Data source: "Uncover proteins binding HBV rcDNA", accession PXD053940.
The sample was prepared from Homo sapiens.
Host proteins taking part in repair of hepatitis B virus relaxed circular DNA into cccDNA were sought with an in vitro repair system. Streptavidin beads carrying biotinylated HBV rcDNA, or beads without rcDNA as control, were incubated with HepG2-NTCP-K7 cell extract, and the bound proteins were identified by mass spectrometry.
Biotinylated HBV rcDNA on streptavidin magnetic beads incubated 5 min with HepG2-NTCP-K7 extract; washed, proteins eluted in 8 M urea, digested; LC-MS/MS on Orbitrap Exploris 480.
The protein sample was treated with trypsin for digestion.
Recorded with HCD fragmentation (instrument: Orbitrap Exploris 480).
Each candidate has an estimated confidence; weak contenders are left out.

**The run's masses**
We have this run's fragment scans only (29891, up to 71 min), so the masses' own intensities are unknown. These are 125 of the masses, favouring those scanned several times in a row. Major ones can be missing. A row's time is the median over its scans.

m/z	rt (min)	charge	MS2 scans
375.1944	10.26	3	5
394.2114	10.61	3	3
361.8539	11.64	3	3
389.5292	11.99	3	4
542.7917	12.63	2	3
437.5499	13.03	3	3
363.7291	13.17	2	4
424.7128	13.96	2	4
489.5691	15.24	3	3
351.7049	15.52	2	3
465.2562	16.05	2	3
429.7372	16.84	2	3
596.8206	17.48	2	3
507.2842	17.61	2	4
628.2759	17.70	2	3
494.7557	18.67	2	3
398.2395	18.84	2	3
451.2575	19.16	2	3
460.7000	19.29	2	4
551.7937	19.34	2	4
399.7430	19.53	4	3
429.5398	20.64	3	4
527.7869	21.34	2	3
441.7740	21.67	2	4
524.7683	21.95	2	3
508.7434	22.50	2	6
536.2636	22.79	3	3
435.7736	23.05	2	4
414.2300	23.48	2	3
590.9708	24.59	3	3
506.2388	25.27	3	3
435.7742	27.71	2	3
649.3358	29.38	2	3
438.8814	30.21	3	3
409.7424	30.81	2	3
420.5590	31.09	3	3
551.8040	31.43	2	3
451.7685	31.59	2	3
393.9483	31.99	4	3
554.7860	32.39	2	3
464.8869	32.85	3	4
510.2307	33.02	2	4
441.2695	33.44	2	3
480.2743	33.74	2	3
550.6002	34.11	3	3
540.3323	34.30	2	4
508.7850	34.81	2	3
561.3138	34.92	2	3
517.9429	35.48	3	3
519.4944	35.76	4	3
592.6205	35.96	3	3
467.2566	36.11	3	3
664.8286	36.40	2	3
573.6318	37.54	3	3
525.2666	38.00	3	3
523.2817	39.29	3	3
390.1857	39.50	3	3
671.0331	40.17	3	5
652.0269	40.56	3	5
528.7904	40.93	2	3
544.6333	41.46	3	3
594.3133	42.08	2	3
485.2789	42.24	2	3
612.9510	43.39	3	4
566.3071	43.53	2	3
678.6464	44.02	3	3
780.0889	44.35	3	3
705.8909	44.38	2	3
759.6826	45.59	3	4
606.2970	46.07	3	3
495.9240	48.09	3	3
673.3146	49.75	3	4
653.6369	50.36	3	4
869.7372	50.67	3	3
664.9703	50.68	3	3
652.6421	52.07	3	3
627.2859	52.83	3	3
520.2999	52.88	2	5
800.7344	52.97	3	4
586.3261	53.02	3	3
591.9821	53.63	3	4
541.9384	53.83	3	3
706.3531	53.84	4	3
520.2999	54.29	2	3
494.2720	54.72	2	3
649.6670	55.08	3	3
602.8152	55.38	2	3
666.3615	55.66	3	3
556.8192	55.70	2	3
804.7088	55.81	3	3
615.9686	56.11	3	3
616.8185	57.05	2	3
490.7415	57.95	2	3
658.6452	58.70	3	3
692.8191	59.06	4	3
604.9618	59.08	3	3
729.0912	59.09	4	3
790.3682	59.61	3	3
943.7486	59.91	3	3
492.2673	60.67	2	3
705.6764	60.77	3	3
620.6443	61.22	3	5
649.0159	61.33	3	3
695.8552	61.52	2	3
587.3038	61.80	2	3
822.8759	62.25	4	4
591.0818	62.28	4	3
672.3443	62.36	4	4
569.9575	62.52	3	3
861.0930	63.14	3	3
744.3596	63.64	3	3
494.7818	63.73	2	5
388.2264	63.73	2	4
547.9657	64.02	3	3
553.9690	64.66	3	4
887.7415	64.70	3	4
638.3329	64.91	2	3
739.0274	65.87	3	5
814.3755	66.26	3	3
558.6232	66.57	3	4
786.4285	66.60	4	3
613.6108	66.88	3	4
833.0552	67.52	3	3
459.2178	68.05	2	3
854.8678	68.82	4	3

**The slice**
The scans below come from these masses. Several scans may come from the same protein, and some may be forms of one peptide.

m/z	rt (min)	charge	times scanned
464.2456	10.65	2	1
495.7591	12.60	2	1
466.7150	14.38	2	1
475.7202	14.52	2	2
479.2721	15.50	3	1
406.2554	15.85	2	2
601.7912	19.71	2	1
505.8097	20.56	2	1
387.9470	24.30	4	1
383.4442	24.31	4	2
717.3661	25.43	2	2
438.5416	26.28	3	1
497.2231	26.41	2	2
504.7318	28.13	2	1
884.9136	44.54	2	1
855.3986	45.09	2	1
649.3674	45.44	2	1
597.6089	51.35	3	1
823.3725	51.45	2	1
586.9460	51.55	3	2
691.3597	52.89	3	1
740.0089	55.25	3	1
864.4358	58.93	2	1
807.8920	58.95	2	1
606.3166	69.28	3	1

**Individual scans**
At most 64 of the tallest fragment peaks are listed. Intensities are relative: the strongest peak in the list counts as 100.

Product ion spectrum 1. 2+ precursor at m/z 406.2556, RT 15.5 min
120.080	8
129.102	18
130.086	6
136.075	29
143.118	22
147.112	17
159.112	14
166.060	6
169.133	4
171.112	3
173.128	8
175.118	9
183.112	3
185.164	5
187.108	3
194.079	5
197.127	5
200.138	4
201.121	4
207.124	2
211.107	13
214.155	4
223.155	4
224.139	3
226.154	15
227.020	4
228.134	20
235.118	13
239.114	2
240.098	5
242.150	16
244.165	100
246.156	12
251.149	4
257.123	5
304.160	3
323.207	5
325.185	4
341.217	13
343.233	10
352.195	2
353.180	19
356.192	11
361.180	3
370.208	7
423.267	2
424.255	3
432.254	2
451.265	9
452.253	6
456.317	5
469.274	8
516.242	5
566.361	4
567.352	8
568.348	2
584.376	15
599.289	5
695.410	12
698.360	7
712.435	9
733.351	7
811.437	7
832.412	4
Labelled peaks:
- 147.112: y1+
- 244.165: y2+
- 343.233: y3+
- 456.317: y4+
- 584.376: y5+
- 712.435: y6+
- 228.134: b2+
- 356.192: b3+
- 469.274: b4+
- 568.348: b5+
- 129.102: y1-H2O+
- 130.086: y1-NH3+
- 226.154: y2-H2O+
- 567.352: y5-NH3+
- 695.410: y6-NH3+
- 211.107: b2-NH3+
- 451.265: b4-H2O+
- 452.253: b4-NH3+
- 200.138: a2+
- 169.133: int(VP-CO)
- 197.127: int(VP)
- 214.155: int(QL-CO)
- 242.150: int(QL)
- 257.123: int(QQ)
- 341.217: int(QLV)
- 370.208: int(QQL)
Hits:
1. VQQLVPK (0.99)

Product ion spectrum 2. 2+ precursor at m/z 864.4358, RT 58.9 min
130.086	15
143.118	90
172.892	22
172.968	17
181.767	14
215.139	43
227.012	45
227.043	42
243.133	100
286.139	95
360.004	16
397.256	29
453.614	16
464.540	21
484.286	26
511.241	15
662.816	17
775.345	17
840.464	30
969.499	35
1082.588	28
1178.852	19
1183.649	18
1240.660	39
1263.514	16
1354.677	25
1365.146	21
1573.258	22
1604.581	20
Labelled peaks:
- 397.256: y3+
- 484.286: y4+
- 840.464: y7+
- 969.499: y8+
- 1082.588: y9+
- 1183.649: y10+
- 1240.660: y11+
- 1354.677: y12+
- 243.133: b2+
- 130.086: y1-NH3+
- 215.139: a2+
Hits:
1. IEMNGTLEDQLSHLK (0.99)

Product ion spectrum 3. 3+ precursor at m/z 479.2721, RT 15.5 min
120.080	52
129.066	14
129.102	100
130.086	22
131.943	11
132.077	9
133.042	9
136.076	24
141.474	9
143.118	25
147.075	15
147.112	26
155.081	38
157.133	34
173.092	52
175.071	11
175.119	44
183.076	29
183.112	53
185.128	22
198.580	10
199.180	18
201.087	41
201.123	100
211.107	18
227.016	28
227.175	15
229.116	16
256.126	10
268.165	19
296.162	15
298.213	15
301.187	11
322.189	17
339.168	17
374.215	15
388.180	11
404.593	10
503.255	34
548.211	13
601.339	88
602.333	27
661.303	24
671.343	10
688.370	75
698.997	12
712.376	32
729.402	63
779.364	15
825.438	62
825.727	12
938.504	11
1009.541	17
Labelled peaks:
- 175.119: y1+
- 374.215: y3+
- 503.255: y4+
- 688.370: y5+
- 825.438: y6+
- 938.504: y7+
- 1009.541: y8+
- 201.087: b2+
- 671.343: y5-NH3+
- 183.076: b2-H2O+
- 296.162: b3-H2O+
- 173.092: a2+
- 298.213: int(AIL)
- 322.189: int(AIH)
Hits:
1. EAILAIHK(+57.02)EAQR (0.75)
2. anything else (0.25)

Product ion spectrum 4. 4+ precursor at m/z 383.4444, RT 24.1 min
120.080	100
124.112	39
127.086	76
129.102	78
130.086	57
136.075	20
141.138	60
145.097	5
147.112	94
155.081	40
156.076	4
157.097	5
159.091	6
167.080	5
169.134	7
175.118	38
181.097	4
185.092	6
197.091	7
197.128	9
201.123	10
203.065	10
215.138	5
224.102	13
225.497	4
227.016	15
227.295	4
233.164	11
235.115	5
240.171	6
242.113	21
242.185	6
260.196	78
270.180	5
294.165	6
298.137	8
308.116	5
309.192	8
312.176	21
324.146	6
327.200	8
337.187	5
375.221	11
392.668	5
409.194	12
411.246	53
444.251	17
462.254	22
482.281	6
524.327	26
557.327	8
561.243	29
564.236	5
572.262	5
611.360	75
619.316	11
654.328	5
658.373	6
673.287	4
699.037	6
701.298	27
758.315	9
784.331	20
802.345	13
Labelled peaks:
- 147.112: y1+
- 260.196: y2+
- 375.221: y3+
- 462.254: y4+
- 658.373: y6+
- 294.165: b2+
- 409.194: b3+
- 572.262: b4+
- 701.298: b5+
- 802.345: b6+
- 129.102: y1-H2O+
- 130.086: y1-NH3+
- 242.185: y2-H2O+
- 557.327: y5-H2O+
- 784.331: b6-H2O+
- 392.668: b6-H2O++
- 564.236: int(RDYE)
- 136.075: immonium Y
Hits:
1. HRDYETAT(-18.01)LSDIK (0.70)
2. HRDYET(-18.01)ATLSDIK (0.10)
3. HRDYETATLS(-18.01)DIK (0.05)
4. anything else (0.15)

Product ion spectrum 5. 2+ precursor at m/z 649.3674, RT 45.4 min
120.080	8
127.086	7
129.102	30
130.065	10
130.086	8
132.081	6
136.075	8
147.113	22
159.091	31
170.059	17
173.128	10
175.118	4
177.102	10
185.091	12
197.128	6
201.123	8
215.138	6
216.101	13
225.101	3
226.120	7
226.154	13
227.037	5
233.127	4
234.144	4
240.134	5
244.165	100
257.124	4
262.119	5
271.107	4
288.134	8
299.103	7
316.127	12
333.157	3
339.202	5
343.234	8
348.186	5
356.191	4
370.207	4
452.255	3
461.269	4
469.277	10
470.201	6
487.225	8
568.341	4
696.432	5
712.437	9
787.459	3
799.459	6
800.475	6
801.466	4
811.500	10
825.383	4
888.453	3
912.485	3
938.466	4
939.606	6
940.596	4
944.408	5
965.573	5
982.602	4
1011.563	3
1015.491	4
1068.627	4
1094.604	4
Against scan 1, the neutral mass is about 486.22 Da heavier. Recurring here: that scan's y1+, y2+, y3+ and y6+.
Labelled peaks:
- 147.113: y1+
- 244.165: y2+
- 343.234: y3+
- 712.437: y6+
- 811.500: y7+
- 982.602: y8+
- 316.127: b2+
- 487.225: b3+
- 129.102: y1-H2O+
- 130.086: y1-NH3+
- 226.154: y2-H2O+
- 965.573: y8-NH3+
- 470.201: b3-NH3+
- 825.383: b6-NH3+
- 938.466: b7-NH3+
- 288.134: a2+
- 197.128: int(VP)
- 257.124: int(QQ)
- 356.191: int(VQQ)
- 370.207: int(QQL)
- 469.277: int(VQQL)
- 159.091: immonium W
Hits:
1. WEK(+43.01)VQQLVPK (0.90)

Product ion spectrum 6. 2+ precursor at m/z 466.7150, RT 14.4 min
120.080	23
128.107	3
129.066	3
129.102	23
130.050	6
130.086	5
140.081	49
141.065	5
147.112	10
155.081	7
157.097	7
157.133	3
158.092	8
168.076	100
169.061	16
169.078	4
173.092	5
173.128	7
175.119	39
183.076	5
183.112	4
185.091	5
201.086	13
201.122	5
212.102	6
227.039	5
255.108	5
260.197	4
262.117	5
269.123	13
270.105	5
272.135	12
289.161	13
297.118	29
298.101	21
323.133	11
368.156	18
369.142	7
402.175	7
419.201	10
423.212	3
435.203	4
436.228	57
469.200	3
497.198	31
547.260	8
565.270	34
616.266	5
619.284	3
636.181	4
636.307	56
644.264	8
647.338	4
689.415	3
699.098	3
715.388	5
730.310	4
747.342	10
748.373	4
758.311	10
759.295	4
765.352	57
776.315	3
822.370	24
Labelled peaks: none
Hits: unidentified

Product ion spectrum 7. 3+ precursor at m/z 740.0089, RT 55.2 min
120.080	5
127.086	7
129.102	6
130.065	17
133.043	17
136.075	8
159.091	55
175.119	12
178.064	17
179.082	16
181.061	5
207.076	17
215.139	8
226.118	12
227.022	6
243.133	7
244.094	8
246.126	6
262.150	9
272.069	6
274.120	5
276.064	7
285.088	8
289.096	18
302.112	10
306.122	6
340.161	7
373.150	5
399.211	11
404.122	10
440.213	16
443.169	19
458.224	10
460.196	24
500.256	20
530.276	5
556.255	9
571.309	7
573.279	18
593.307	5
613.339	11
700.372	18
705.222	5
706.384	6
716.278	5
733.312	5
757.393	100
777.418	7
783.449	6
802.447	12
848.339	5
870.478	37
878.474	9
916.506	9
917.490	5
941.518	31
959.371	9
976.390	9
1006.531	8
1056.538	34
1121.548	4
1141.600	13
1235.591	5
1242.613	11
Labelled peaks:
- 175.119: y1+
- 262.150: y2+
- 399.211: y3+
- 500.256: y4+
- 613.339: y5+
- 700.372: y6+
- 757.393: y7+
- 870.478: y8+
- 941.518: y9+
- 1056.538: y10+
- 1242.613: y11+
- 289.096: b2+
- 460.196: b3+
- 573.279: b4+
- 733.312: b5+
- 848.339: b6+
- 976.390: b7+
- 272.069: b2-NH3+
- 443.169: b3-NH3+
- 556.255: b4-NH3+
- 716.278: b5-NH3+
- 959.371: b7-NH3+
- 133.043: a1+
- 215.139: int(LT)
- 244.094: int(DQ)
- 246.126: int(IC(+57.02)-CO)
- 274.120: int(IC(+57.02))
- 276.064: int(C(+57.02)D)
- 302.112: int(WD)
- 373.150: int(WDA)
- 404.122: int(C(+57.02)DQ)
- 159.091: immonium W
Hits:
1. C(+57.02)QK(+43.01)IC(+57.02)DQWDALGSLTHSR (0.65)
2. (+43.01)-C(+57.02)QKIC(+57.02)DQWDALGSLTHSR (0.20)

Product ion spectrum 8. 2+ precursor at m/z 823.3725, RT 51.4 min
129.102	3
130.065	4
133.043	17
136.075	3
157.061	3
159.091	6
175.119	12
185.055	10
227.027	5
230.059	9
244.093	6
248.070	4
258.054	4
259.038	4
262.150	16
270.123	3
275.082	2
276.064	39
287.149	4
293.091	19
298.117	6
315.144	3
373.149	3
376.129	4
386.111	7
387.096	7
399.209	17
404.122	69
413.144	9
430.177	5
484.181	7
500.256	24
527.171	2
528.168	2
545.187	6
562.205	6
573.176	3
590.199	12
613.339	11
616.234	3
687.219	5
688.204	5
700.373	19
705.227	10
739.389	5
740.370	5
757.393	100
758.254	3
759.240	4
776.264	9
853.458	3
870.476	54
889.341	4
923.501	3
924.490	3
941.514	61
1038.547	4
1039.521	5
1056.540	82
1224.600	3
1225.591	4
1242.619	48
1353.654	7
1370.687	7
Labelled peaks:
- 175.119: y1+
- 262.150: y2+
- 399.209: y3+
- 500.256: y4+
- 613.339: y5+
- 700.373: y6+
- 757.393: y7+
- 870.476: y8+
- 941.514: y9+
- 1056.540: y10+
- 1242.619: y11+
- 1370.687: y12+
- 276.064: b2+
- 404.122: b3+
- 590.199: b4+
- 705.227: b5+
- 776.264: b6+
- 889.341: b7+
- 739.389: y7-H2O+
- 740.370: y7-NH3+
- 853.458: y8-NH3+
- 923.501: y9-H2O+
- 924.490: y9-NH3+
- 1039.521: y10-NH3+
- 1224.600: y11-H2O+
- 1225.591: y11-NH3+
- 1353.654: y12-NH3+
- 258.054: b2-H2O+
- 386.111: b3-H2O+
- 387.096: b3-NH3+
- 573.176: b4-NH3+
- 687.219: b5-H2O+
- 688.204: b5-NH3+
- 758.254: b6-H2O+
- 759.240: b6-NH3+
- 133.043: a1+
- 248.070: a2+
- 376.129: a3+
- 562.205: a4+
- 244.093: int(DQ)
- 287.149: int(QW-CO)
- 315.144: int(QW)
- 373.149: int(WDA)
- 159.091: immonium W
Hits:
1. C(+57.02)DQWDALGSLTHSR (0.99)

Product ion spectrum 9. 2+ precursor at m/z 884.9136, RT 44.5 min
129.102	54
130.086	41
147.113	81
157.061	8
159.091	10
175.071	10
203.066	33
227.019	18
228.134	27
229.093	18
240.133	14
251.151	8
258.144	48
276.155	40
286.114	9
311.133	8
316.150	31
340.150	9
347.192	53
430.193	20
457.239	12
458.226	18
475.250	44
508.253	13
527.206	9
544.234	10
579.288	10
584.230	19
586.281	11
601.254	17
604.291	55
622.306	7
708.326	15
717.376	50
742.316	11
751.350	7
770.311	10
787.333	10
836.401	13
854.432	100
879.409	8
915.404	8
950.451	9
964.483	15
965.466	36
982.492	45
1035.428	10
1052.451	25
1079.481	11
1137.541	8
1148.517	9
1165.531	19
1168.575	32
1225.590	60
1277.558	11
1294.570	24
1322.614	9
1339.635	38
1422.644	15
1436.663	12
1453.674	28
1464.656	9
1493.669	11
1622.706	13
Labelled peaks:
- 147.113: y1+
- 276.155: y2+
- 347.192: y3+
- 475.250: y4+
- 604.291: y5+
- 717.376: y6+
- 854.432: y7+
- 982.492: y8+
- 1168.575: y9+
- 1225.590: y10+
- 1339.635: y11+
- 1453.674: y12+
- 203.066: b2+
- 316.150: b3+
- 430.193: b4+
- 544.234: b5+
- 601.254: b6+
- 787.333: b7+
- 1052.451: b9+
- 1165.531: b10+
- 1294.570: b11+
- 1422.644: b12+
- 1493.669: b13+
- 1622.706: b14+
- 129.102: y1-H2O+
- 130.086: y1-NH3+
- 258.144: y2-H2O+
- 457.239: y4-H2O+
- 458.226: y4-NH3+
- 586.281: y5-H2O+
- 964.483: y8-H2O+
- 965.466: y8-NH3+
- 1322.614: y11-NH3+
- 1436.663: y12-NH3+
- 527.206: b5-NH3+
- 584.230: b6-NH3+
- 770.311: b7-NH3+
- 1035.428: b9-NH3+
- 1148.517: b10-NH3+
- 1277.558: b11-NH3+
- 175.071: a2+
- 1137.541: a10+
- 228.134: int(IN)
- 229.093: int(NN)
- 251.151: int(HL)
- 286.114: int(NNG)
- 508.253: int(QHLE)
- 159.091: immonium W
Hits:
1. SDINNGWQHLEQAEK (0.99)

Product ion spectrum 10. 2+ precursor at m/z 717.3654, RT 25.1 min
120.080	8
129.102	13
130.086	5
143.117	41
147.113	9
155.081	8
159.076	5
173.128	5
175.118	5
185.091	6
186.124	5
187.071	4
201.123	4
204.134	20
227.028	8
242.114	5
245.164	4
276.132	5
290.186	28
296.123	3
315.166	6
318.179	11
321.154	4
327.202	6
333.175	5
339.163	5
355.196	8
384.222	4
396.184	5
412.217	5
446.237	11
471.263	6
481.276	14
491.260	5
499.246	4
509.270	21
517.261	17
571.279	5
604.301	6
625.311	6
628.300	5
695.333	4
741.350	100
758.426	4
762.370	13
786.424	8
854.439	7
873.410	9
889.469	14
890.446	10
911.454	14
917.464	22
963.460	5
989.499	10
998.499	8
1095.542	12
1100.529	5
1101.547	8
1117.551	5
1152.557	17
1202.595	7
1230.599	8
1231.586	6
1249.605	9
Labelled peaks:
- 147.113: y1+
- 204.134: y2+
- 333.175: y3+
- 517.261: y5+
- 963.460: y9+
- 201.123: b2+
- 315.166: b3+
- 471.263: b4+
- 786.424: b7+
- 917.464: b8+
- 1101.547: b10+
- 1230.599: b11+
- 129.102: y1-H2O+
- 130.086: y1-NH3+
- 186.124: y2-H2O+
- 499.246: y5-H2O+
- 173.128: a2+
- 758.426: a7+
- 889.469: a8+
- 1202.595: a11+
- 120.080: immonium F
Hits:
1. ISNRPAFMPSEGK (0.50)
2. LSNRPAFMPSEGK (0.50)

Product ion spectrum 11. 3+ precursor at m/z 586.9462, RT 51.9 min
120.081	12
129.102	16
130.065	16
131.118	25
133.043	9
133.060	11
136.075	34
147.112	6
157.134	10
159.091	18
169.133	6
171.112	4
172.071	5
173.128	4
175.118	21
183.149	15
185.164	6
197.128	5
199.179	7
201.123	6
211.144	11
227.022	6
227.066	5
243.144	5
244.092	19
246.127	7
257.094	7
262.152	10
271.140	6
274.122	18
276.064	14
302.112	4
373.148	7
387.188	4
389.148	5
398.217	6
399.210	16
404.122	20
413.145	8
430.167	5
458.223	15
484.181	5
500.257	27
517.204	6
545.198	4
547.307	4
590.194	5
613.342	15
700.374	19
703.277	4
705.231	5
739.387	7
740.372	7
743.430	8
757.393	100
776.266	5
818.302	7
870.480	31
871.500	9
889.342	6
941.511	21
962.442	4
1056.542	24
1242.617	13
Compared with scan 8, the neutral mass is about 113.09 Da heavier. Shared peaks include that scan's y4+, y5+, y6+, y7+, y8+, y9+, y10+ and y11+. Moved by the same mass: scan 8's b2+ to 389.148 (b3+ here), b3+ to 517.204 (b4+ here), b4+ to 703.277 (b5+ here), b5+ to 818.302 (b6+ here), b6+ to 889.342 (b7+ here).
Labelled peaks:
- 175.118: y1+
- 262.152: y2+
- 399.210: y3+
- 500.257: y4+
- 613.342: y5+
- 700.374: y6+
- 757.393: y7+
- 870.480: y8+
- 941.511: y9+
- 1056.542: y10+
- 1242.617: y11+
- 274.122: b2+
- 389.148: b3+
- 517.204: b4+
- 703.277: b5+
- 818.302: b6+
- 889.342: b7+
- 739.387: y7-H2O+
- 740.372: y7-NH3+
- 246.127: a2+
- 171.112: int(LG)
- 173.128: int(SL-CO)
- 201.123: int(SL)
- 244.092: int(DQ)
- 276.064: int(C(+57.02)D)
- 302.112: int(WD)
- 373.148: int(WDA)
- 404.122: int(C(+57.02)DQ)
- 545.198: int(DQWD)
- 133.043: immonium C(cam)
- 159.091: immonium W
Hits:
1. IC(+57.02)DQWDALGSLTHSR (0.99)

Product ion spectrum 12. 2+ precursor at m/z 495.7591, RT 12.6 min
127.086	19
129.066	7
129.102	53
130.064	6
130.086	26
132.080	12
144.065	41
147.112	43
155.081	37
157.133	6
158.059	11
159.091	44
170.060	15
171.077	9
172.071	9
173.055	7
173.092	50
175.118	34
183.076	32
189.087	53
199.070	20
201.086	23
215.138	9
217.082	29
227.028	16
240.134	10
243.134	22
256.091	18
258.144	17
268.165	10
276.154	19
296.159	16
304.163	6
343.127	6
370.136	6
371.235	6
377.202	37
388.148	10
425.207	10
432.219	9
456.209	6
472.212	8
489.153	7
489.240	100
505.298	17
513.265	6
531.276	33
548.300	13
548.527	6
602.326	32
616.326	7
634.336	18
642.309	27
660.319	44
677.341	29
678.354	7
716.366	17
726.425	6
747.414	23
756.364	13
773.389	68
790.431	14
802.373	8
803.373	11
Labelled peaks:
- 147.112: y1+
- 276.154: y2+
- 377.202: y3+
- 548.300: y4+
- 677.341: y5+
- 790.431: y6+
- 201.086: b2+
- 129.102: y1-H2O+
- 130.086: y1-NH3+
- 258.144: y2-H2O+
- 531.276: y4-NH3+
- 660.319: y5-NH3+
- 773.389: y6-NH3+
- 183.076: b2-H2O+
- 296.159: b3-H2O+
- 425.207: b4-H2O+
- 173.092: a2+
Hits:
1. EALEK(+43.01)TEK (0.90)

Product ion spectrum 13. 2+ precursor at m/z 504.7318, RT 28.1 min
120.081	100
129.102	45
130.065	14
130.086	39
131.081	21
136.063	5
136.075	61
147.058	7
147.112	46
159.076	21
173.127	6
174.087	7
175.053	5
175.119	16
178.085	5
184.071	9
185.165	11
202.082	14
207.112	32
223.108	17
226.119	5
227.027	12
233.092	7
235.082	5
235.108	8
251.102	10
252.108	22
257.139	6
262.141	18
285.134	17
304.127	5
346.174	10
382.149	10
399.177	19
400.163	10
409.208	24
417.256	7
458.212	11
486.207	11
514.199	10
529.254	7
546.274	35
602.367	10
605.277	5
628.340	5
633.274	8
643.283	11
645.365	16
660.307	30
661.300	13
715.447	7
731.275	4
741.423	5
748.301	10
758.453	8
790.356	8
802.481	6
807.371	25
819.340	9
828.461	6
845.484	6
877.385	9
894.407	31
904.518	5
Labelled peaks:
- 147.112: y1+
- 262.141: y2+
- 409.208: y3+
- 546.274: y4+
- 660.307: y5+
- 807.371: y6+
- 894.407: y7+
- 202.082: b2+
- 129.102: y1-H2O+
- 130.086: y1-NH3+
- 643.283: y5-NH3+
- 790.356: y6-NH3+
- 877.385: y7-NH3+
- 184.071: b2-H2O+
- 174.087: a2+
- 207.112: int(SF-CO)
- 235.108: int(SF)
- 252.108: int(NH)
- 257.139: int(HF-CO)
- 285.134: int(HF)
- 399.177: int(FNH)
- 400.163: int(HFD)
- 486.207: int(SFNH)
- 514.199: int(NHFD)
- 120.081: immonium F
Hits:
1. (+43.01)-ASFNHFDK (0.90)

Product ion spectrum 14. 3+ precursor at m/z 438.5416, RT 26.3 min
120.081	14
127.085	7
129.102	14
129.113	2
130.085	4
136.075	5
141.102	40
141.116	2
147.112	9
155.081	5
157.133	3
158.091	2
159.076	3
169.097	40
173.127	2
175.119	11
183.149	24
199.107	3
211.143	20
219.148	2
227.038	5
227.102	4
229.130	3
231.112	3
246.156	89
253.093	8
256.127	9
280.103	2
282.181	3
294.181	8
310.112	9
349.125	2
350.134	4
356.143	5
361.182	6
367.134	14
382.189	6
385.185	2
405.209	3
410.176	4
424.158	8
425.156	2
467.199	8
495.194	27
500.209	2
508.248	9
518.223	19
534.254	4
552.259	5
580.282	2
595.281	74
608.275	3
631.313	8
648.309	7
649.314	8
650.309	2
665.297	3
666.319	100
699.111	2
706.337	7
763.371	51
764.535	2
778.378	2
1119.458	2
Labelled peaks:
- 147.112: y1+
- 294.181: y2+
- 552.259: y4+
- 649.314: y5+
- 706.337: y6+
- 310.112: b2+
- 367.134: b3+
- 424.158: b4+
- 495.194: b5+
- 608.275: b6+
- 665.297: b7+
- 129.102: y1-H2O+
- 130.085: y1-NH3+
- 405.209: y3-H2O+
- 534.254: y4-H2O+
- 631.313: y5-H2O+
- 349.125: b3-H2O+
- 467.199: a5+
- 580.282: a6+
- 120.081: immonium F
Hits:
1. (+57.02)-DHGGALGPEEFK (0.60)
2. DH(+57.02)GGALGPEEFK (0.10)
3. anything else (0.30)

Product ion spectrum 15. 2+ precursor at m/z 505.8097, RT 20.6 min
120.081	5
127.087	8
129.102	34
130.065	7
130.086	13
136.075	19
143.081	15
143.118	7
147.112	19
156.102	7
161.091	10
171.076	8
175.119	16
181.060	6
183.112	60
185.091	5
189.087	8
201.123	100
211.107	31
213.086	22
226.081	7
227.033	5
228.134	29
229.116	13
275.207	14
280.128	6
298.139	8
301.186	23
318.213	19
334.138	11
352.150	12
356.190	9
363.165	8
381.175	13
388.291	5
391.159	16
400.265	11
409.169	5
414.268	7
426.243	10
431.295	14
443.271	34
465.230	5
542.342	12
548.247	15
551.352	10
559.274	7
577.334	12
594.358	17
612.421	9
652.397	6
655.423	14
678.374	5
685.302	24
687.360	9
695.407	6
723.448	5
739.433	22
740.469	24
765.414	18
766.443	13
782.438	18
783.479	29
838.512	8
Relative to scan 1, the neutral mass is about 199.11 Da heavier. Shared peaks include scan 1's b2+ and b3+. Moved by the same mass: that scan's y2+ to 443.271 (y3+ here), y3+ to 542.342 (y4+ here), y4+ to 655.423 (y5+ here), y5+ to 783.479 (y6+ here).
Labelled peaks:
- 175.119: y1+
- 443.271: y3+
- 542.342: y4+
- 655.423: y5+
- 783.479: y6+
- 228.134: b2+
- 356.190: b3+
- 426.243: y3-NH3+
- 211.107: b2-NH3+
Hits:
1. VQQLVPK(+43.01)R (0.90)

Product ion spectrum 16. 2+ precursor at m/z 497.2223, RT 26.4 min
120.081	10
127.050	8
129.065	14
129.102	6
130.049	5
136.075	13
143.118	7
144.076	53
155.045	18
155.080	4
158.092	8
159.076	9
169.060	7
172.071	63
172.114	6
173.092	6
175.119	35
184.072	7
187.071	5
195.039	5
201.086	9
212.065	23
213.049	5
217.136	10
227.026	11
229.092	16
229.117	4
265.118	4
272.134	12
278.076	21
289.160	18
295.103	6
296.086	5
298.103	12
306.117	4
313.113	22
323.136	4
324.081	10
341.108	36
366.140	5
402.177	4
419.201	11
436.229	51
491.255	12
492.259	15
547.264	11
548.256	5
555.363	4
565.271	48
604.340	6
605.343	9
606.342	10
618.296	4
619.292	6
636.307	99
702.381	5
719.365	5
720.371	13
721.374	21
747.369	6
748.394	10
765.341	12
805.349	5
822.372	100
Labelled peaks:
- 175.119: y1+
- 289.160: y2+
- 436.229: y3+
- 565.271: y4+
- 636.307: y5+
- 822.372: y7+
- 172.071: b1+
- 229.092: b2+
- 158.092: y1-NH3+
- 272.134: y2-NH3+
- 419.201: y3-NH3+
- 547.264: y4-H2O+
- 618.296: y5-H2O+
- 805.349: y7-NH3+
- 212.065: b2-NH3+
- 341.108: b3-NH3+
- 144.076: a1+
- 159.076: int(GE-CO)
- 169.060: int(GE-H2O)
- 173.092: int(EA-CO)
- 187.071: int(GE)
- 201.086: int(EA)
- 120.081: immonium F
Hits:
1. (+43.01)-QGEAEFNR (0.85)
2. anything else (0.15)

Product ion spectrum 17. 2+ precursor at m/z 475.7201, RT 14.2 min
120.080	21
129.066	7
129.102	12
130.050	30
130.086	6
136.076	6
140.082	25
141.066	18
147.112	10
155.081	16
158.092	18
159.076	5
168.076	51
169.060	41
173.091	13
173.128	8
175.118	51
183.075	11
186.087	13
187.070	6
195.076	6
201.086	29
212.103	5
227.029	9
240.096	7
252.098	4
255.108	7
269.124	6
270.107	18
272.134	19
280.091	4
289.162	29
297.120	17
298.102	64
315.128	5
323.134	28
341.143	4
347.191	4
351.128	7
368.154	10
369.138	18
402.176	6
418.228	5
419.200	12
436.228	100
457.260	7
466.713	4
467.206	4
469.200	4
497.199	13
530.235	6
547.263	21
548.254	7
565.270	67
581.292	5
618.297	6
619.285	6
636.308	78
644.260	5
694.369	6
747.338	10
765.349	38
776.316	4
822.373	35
Relative to scan 16, the neutral mass is about 43.00 Da lighter. Recurring here: scan 16's y1+, y2+, y3+, y4+, y5+ and y7+. Moved by the same mass: scan 16's b2+ to 186.087.
Labelled peaks:
- 175.118: y1+
- 289.162: y2+
- 436.228: y3+
- 565.270: y4+
- 636.308: y5+
- 765.349: y6+
- 822.373: y7+
- 186.087: b2+
- 315.128: b3+
- 776.316: b7+
- 272.134: y2-NH3+
- 419.200: y3-NH3+
- 547.263: y4-H2O+
- 618.297: y5-H2O+
- 619.285: y5-NH3+
- 747.338: y6-H2O+
- 168.076: b2-H2O+
- 169.060: b2-NH3+
- 297.120: b3-H2O+
- 298.102: b3-NH3+
- 368.154: b4-H2O+
- 369.138: b4-NH3+
- 497.199: b5-H2O+
- 644.260: b6-H2O+
- 158.092: a2+
- 466.713: precursor-H2O++
- 467.206: precursor-NH3++
- 159.076: int(GE-CO)
- 173.091: int(EA-CO)
- 183.075: int(EA-H2O)
- 187.070: int(GE)
- 201.086: int(EA)
- 120.080: immonium F
Hits:
1. QGEAEFNR (0.99)

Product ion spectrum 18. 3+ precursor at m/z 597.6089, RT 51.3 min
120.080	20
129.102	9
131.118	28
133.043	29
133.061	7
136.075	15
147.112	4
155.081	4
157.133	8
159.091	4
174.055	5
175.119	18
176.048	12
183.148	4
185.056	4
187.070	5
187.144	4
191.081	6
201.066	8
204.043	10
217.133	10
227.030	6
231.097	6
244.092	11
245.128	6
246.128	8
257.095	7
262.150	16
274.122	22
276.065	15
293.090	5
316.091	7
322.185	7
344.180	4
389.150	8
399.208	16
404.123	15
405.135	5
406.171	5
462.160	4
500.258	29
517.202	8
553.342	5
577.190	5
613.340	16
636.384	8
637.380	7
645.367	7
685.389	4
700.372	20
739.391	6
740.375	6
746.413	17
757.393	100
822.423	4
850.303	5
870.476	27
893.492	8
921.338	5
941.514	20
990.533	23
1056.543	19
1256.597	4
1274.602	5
Against scan 11, this peptide measures about 31.99 Da heavier. Recurring here: that scan's y3+, y4+, y5+, y6+, y7+, y8+, y9+ and y10+. Moved by the same mass: scan 11's b6+ to 850.303, b7+ to 921.338, y11+ to 1274.602.
Labelled peaks:
- 175.119: y1+
- 262.150: y2+
- 399.208: y3+
- 500.258: y4+
- 613.340: y5+
- 700.372: y6+
- 757.393: y7+
- 870.476: y8+
- 941.514: y9+
- 1056.543: y10+
- 1274.602: y11+
- 274.122: b2+
- 389.150: b3+
- 517.202: b4+
- 850.303: b6+
- 921.338: b7+
- 1256.597: y11-H2O+
- 246.128: a2+
- 187.070: int(DA)
- 244.092: int(DQ)
- 276.065: int(C(+57.02)D)
- 404.123: int(C(+57.02)DQ)
- 462.160: int(DQW(+31.99))
- 577.190: int(DQW(+31.99)D)
- 133.043: immonium C(cam)
- 159.091: immonium W
Hits:
1. IC(+57.02)DQW(+31.99)DALGSLTHSR (0.90)

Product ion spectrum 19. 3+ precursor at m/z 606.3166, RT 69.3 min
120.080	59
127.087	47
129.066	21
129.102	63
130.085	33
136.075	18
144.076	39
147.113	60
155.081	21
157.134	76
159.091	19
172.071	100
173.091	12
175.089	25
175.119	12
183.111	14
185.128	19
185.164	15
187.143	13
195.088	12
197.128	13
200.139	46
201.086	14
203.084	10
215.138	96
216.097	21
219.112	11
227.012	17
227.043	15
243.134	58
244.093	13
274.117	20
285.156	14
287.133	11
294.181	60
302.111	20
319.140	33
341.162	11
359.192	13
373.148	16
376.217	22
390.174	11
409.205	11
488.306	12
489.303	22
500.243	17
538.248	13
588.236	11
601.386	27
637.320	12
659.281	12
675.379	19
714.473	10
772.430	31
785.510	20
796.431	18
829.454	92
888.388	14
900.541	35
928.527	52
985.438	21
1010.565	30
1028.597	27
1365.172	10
Labelled peaks:
- 147.113: y1+
- 376.217: y3+
- 489.303: y4+
- 675.379: y5+
- 772.430: y6+
- 829.454: y7+
- 928.527: y8+
- 172.071: b1+
- 319.140: b2+
- 390.174: b3+
- 129.102: y1-H2O+
- 130.085: y1-NH3+
- 359.192: y3-NH3+
- 1010.565: y9-NH3+
- 302.111: b2-NH3+
- 373.148: b3-NH3+
- 588.236: b5-NH3+
- 659.281: b6-NH3+
- 144.076: a1+
- 285.156: int(ANV)
- 287.133: int(ASQ)
- 341.162: int(GPW)
- 120.080: immonium F
- 159.091: immonium W
Hits:
1. (+43.01)-QFASQANVVGPWIQTK (0.85)
2. anything else (0.15)

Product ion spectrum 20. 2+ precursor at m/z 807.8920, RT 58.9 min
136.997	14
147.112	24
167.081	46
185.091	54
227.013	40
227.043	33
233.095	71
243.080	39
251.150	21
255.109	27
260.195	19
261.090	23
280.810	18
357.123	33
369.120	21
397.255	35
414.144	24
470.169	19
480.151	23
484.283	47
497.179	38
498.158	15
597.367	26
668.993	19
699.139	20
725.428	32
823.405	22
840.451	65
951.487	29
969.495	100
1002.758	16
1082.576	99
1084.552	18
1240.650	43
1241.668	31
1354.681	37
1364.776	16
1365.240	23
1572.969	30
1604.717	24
Against scan 2, the neutral mass is about 113.09 Da lighter. Shared peaks include that scan's y3+, y4+, y7+, y8+, y9+, y11+ and y12+.
Labelled peaks:
- 147.112: y1+
- 260.195: y2+
- 397.255: y3+
- 484.283: y4+
- 597.367: y5+
- 725.428: y6+
- 840.451: y7+
- 969.495: y8+
- 1082.576: y9+
- 1240.650: y11+
- 1354.681: y12+
- 261.090: b2+
- 951.487: y8-H2O+
- 243.080: b2-H2O+
- 357.123: b3-H2O+
- 414.144: b4-H2O+
- 233.095: a2+
- 251.150: int(HL)
Hits:
1. EMNGTLEDQLSHLK (0.99)

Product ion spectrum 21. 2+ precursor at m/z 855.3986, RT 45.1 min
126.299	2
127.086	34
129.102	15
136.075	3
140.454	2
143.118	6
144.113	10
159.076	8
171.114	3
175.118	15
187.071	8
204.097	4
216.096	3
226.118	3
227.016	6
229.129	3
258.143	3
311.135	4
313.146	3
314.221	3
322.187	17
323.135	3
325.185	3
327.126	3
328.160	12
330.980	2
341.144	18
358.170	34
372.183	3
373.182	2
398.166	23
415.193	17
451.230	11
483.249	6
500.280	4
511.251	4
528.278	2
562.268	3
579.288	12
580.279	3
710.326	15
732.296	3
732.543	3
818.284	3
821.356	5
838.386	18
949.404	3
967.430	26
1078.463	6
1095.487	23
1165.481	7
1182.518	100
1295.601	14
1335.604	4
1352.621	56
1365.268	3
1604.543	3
Labelled peaks:
- 175.118: y1+
- 322.187: y2+
- 451.230: y3+
- 579.288: y4+
- 710.326: y5+
- 838.386: y6+
- 967.430: y7+
- 1095.487: y8+
- 1182.518: y9+
- 1295.601: y10+
- 1352.621: y11+
- 187.071: b2+
- 358.170: b3+
- 415.193: b4+
- 528.278: b5+
- 372.183: b7++
- 821.356: y6-NH3+
- 1078.463: y8-NH3+
- 1165.481: y9-NH3+
- 1335.604: y11-NH3+
- 341.144: b3-NH3+
- 398.166: b4-NH3+
- 511.251: b5-NH3+
- 159.076: a2+
- 500.280: a5+
- 143.118: int(GI-CO)
- 171.114: int(GI)
- 216.096: int(SQ)
- 229.129: int(K(+43.01)G)
- 258.143: int(GIS)
Hits:
1. DAK(+43.01)GISQEQMQEFR (0.90)

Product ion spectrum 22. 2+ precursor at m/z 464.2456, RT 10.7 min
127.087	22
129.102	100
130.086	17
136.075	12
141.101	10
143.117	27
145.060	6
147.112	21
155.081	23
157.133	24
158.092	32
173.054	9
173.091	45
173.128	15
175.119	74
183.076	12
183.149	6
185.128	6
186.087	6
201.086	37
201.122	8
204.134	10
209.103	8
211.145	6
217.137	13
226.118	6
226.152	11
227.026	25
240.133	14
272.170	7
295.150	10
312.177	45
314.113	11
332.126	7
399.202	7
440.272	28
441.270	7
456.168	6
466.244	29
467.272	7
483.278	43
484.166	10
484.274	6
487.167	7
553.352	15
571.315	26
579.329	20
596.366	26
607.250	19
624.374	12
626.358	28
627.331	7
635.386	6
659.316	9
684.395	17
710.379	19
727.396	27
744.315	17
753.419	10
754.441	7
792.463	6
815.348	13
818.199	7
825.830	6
Labelled peaks:
- 175.119: y1+
- 312.177: y2+
- 483.278: y3+
- 596.366: y4+
- 727.396: y5+
- 201.086: b2+
- 332.126: b3+
- 158.092: y1-NH3+
- 295.150: y2-NH3+
- 579.329: y4-NH3+
- 710.379: y5-NH3+
- 183.076: b2-H2O+
- 314.113: b3-H2O+
- 173.091: a2+
Hits:
1. EAMLK(+43.01)HR (0.90)

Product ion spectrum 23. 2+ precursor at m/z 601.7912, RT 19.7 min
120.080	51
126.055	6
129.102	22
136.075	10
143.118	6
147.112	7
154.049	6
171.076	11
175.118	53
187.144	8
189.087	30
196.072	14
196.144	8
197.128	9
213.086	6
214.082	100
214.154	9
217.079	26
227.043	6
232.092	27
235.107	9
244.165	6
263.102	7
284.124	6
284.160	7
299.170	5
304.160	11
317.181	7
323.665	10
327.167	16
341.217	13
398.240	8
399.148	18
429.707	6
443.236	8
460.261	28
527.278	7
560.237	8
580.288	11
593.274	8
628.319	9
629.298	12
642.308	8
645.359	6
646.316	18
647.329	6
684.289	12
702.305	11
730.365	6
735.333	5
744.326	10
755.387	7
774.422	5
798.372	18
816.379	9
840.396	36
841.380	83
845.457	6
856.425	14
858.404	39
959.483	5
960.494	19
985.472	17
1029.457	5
Labelled peaks:
- 175.118: y1+
- 304.160: y2+
- 460.261: y3+
- 323.665: y5++
- 858.404: y7+
- 429.707: y7++
- 232.092: b2+
- 443.236: y3-NH3+
- 628.319: y5-H2O+
- 629.298: y5-NH3+
- 744.326: y6-NH3+
- 840.396: y7-H2O+
- 841.380: y7-NH3+
- 214.082: b2-H2O+
- 327.167: b3-H2O+
- 317.181: a3+
- 593.274: precursor-NH3++
- 213.086: int(PD)
- 284.124: int(PDA)
- 399.148: int(PDAD)
- 684.289: int(PDADRE)
Hits:
1. (+43.01)-STLPDADRER (0.90)

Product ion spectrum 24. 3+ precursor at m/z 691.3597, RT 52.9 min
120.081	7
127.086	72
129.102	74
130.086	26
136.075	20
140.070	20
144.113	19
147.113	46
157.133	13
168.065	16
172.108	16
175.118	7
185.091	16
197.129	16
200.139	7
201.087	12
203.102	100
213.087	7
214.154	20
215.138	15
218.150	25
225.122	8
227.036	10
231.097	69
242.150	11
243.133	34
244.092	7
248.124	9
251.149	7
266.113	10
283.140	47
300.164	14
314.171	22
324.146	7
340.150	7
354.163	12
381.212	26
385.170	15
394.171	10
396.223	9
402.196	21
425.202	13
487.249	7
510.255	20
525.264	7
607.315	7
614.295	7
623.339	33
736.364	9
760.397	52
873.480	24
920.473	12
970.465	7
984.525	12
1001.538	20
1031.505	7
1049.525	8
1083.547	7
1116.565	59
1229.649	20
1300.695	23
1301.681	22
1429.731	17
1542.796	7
Labelled peaks:
- 147.113: y1+
- 218.150: y2+
- 381.212: y3+
- 510.255: y4+
- 623.339: y5+
- 760.397: y6+
- 873.480: y7+
- 1001.538: y8+
- 1116.565: y9+
- 1229.649: y10+
- 1300.695: y11+
- 1429.731: y12+
- 231.097: b2+
- 402.196: b3+
- 129.102: y1-H2O+
- 130.086: y1-NH3+
- 200.139: y2-H2O+
- 213.087: b2-H2O+
- 385.170: b3-NH3+
- 203.102: a2+
- 201.087: int(EA)
- 214.154: int(QL-CO)
- 215.138: int(LE-CO)
- 225.122: int(LE-H2O)
- 242.150: int(QL)
- 243.133: int(LE)
- 244.092: int(DQ)
- 251.149: int(LH)
- 300.164: int(K(+43.01)Q)
- 314.171: int(LEA)
- 136.075: immonium Y
Hits:
1. TEK(+43.01)QLEAIDQLHLEYAK (0.90)

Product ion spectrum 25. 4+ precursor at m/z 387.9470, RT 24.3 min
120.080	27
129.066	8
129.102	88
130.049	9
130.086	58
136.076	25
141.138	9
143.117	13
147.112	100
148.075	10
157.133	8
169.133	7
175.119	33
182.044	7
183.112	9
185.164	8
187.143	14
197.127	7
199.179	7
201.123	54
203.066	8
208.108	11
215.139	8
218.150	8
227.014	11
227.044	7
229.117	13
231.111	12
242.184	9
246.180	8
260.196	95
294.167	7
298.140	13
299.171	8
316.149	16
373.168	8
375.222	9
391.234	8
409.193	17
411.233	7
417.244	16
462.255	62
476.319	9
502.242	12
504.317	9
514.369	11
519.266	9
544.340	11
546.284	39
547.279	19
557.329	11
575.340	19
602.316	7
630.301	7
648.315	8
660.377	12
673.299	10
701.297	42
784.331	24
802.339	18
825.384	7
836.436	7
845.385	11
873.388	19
Labelled peaks:
- 147.112: y1+
- 260.196: y2+
- 375.222: y3+
- 462.255: y4+
- 575.340: y5+
- 294.167: b2+
- 409.193: b3+
- 701.297: b5+
- 802.339: b6+
- 873.388: b7+
- 129.102: y1-H2O+
- 130.086: y1-NH3+
- 242.184: y2-H2O+
- 557.329: y5-H2O+
- 784.331: b6-H2O+
- 673.299: a5+
- 845.385: a7+
- 183.112: int(LS-H2O)
- 187.143: int(TL-CO)
- 197.127: int(TL-H2O)
- 201.123: int(LS)
- 203.066: int(SD)
- 215.139: int(TL)
- 229.117: int(DI)
- 298.140: int(LSD-H2O)
- 316.149: int(LSD)
- 136.076: immonium Y
Hits:
1. HRDYETATLSDIK (0.99)

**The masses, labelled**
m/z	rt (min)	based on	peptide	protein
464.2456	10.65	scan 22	EAMLK(+43.01)HR	ACTN4
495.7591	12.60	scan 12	EALEK(+43.01)TEK	ACTN4
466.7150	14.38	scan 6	no label	-
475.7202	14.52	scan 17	QGEAEFNR	ACTN4
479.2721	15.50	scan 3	EAILAIHK(+57.02)EAQR (uncertain)	ACTN4, if the peptide is right
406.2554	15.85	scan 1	VQQLVPK	ACTN4
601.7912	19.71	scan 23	(+43.01)-STLPDADRER	ACTN4
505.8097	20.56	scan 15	VQQLVPK(+43.01)R	ACTN4
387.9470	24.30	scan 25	HRDYETATLSDIK	ACTN4
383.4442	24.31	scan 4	HRDYETAT(-18.01)LSDIK (site uncertain)	ACTN4
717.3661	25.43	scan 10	ISNRPAFMPSEGK (I or L uncertain)	ACTN4 (or a close relative)
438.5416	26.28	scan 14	(+57.02)-DHGGALGPEEFK (uncertain)	ACTN4, if the peptide is right
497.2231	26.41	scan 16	(+43.01)-QGEAEFNR	ACTN4
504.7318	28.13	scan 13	(+43.01)-ASFNHFDK	ACTN4
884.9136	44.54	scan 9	SDINNGWQHLEQAEK	ACTN4
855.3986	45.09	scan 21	DAK(+43.01)GISQEQMQEFR	ACTN4
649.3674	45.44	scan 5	WEK(+43.01)VQQLVPK	ACTN4
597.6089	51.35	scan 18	IC(+57.02)DQW(+31.99)DALGSLTHSR	ACTN4
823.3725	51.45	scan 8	C(+57.02)DQWDALGSLTHSR	ACTN4
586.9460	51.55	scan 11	IC(+57.02)DQWDALGSLTHSR	ACTN4
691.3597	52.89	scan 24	TEK(+43.01)QLEAIDQLHLEYAK	ACTN4
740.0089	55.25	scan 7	C(+57.02)QK(+43.01)IC(+57.02)DQWDALGSLTHSR (site uncertain)	ACTN4
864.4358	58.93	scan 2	IEMNGTLEDQLSHLK	ACTN4
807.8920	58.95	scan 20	EMNGTLEDQLSHLK	ACTN4
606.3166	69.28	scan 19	(+43.01)-QFASQANVVGPWIQTK	ACTN4

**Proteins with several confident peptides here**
- Scans 1, 2, 4, 5, 7, 8, 9, 10, 11, 12, 13, 15, 16, 17, 18, 19, 20, 21, 22, 23, 24 and 25: 19 peptides of Alpha-actinin-4 (ACTN4, O43707). These scans cover residues 366-378, 381-395, 433-450, 495-512, 514-535, 575-584, 623-633, 653-668, 677-691, 758-779 and 806-813 of its 911 residues. 1 of the peptides could also come from a close relative. Scans 3 and 14 may belong here too.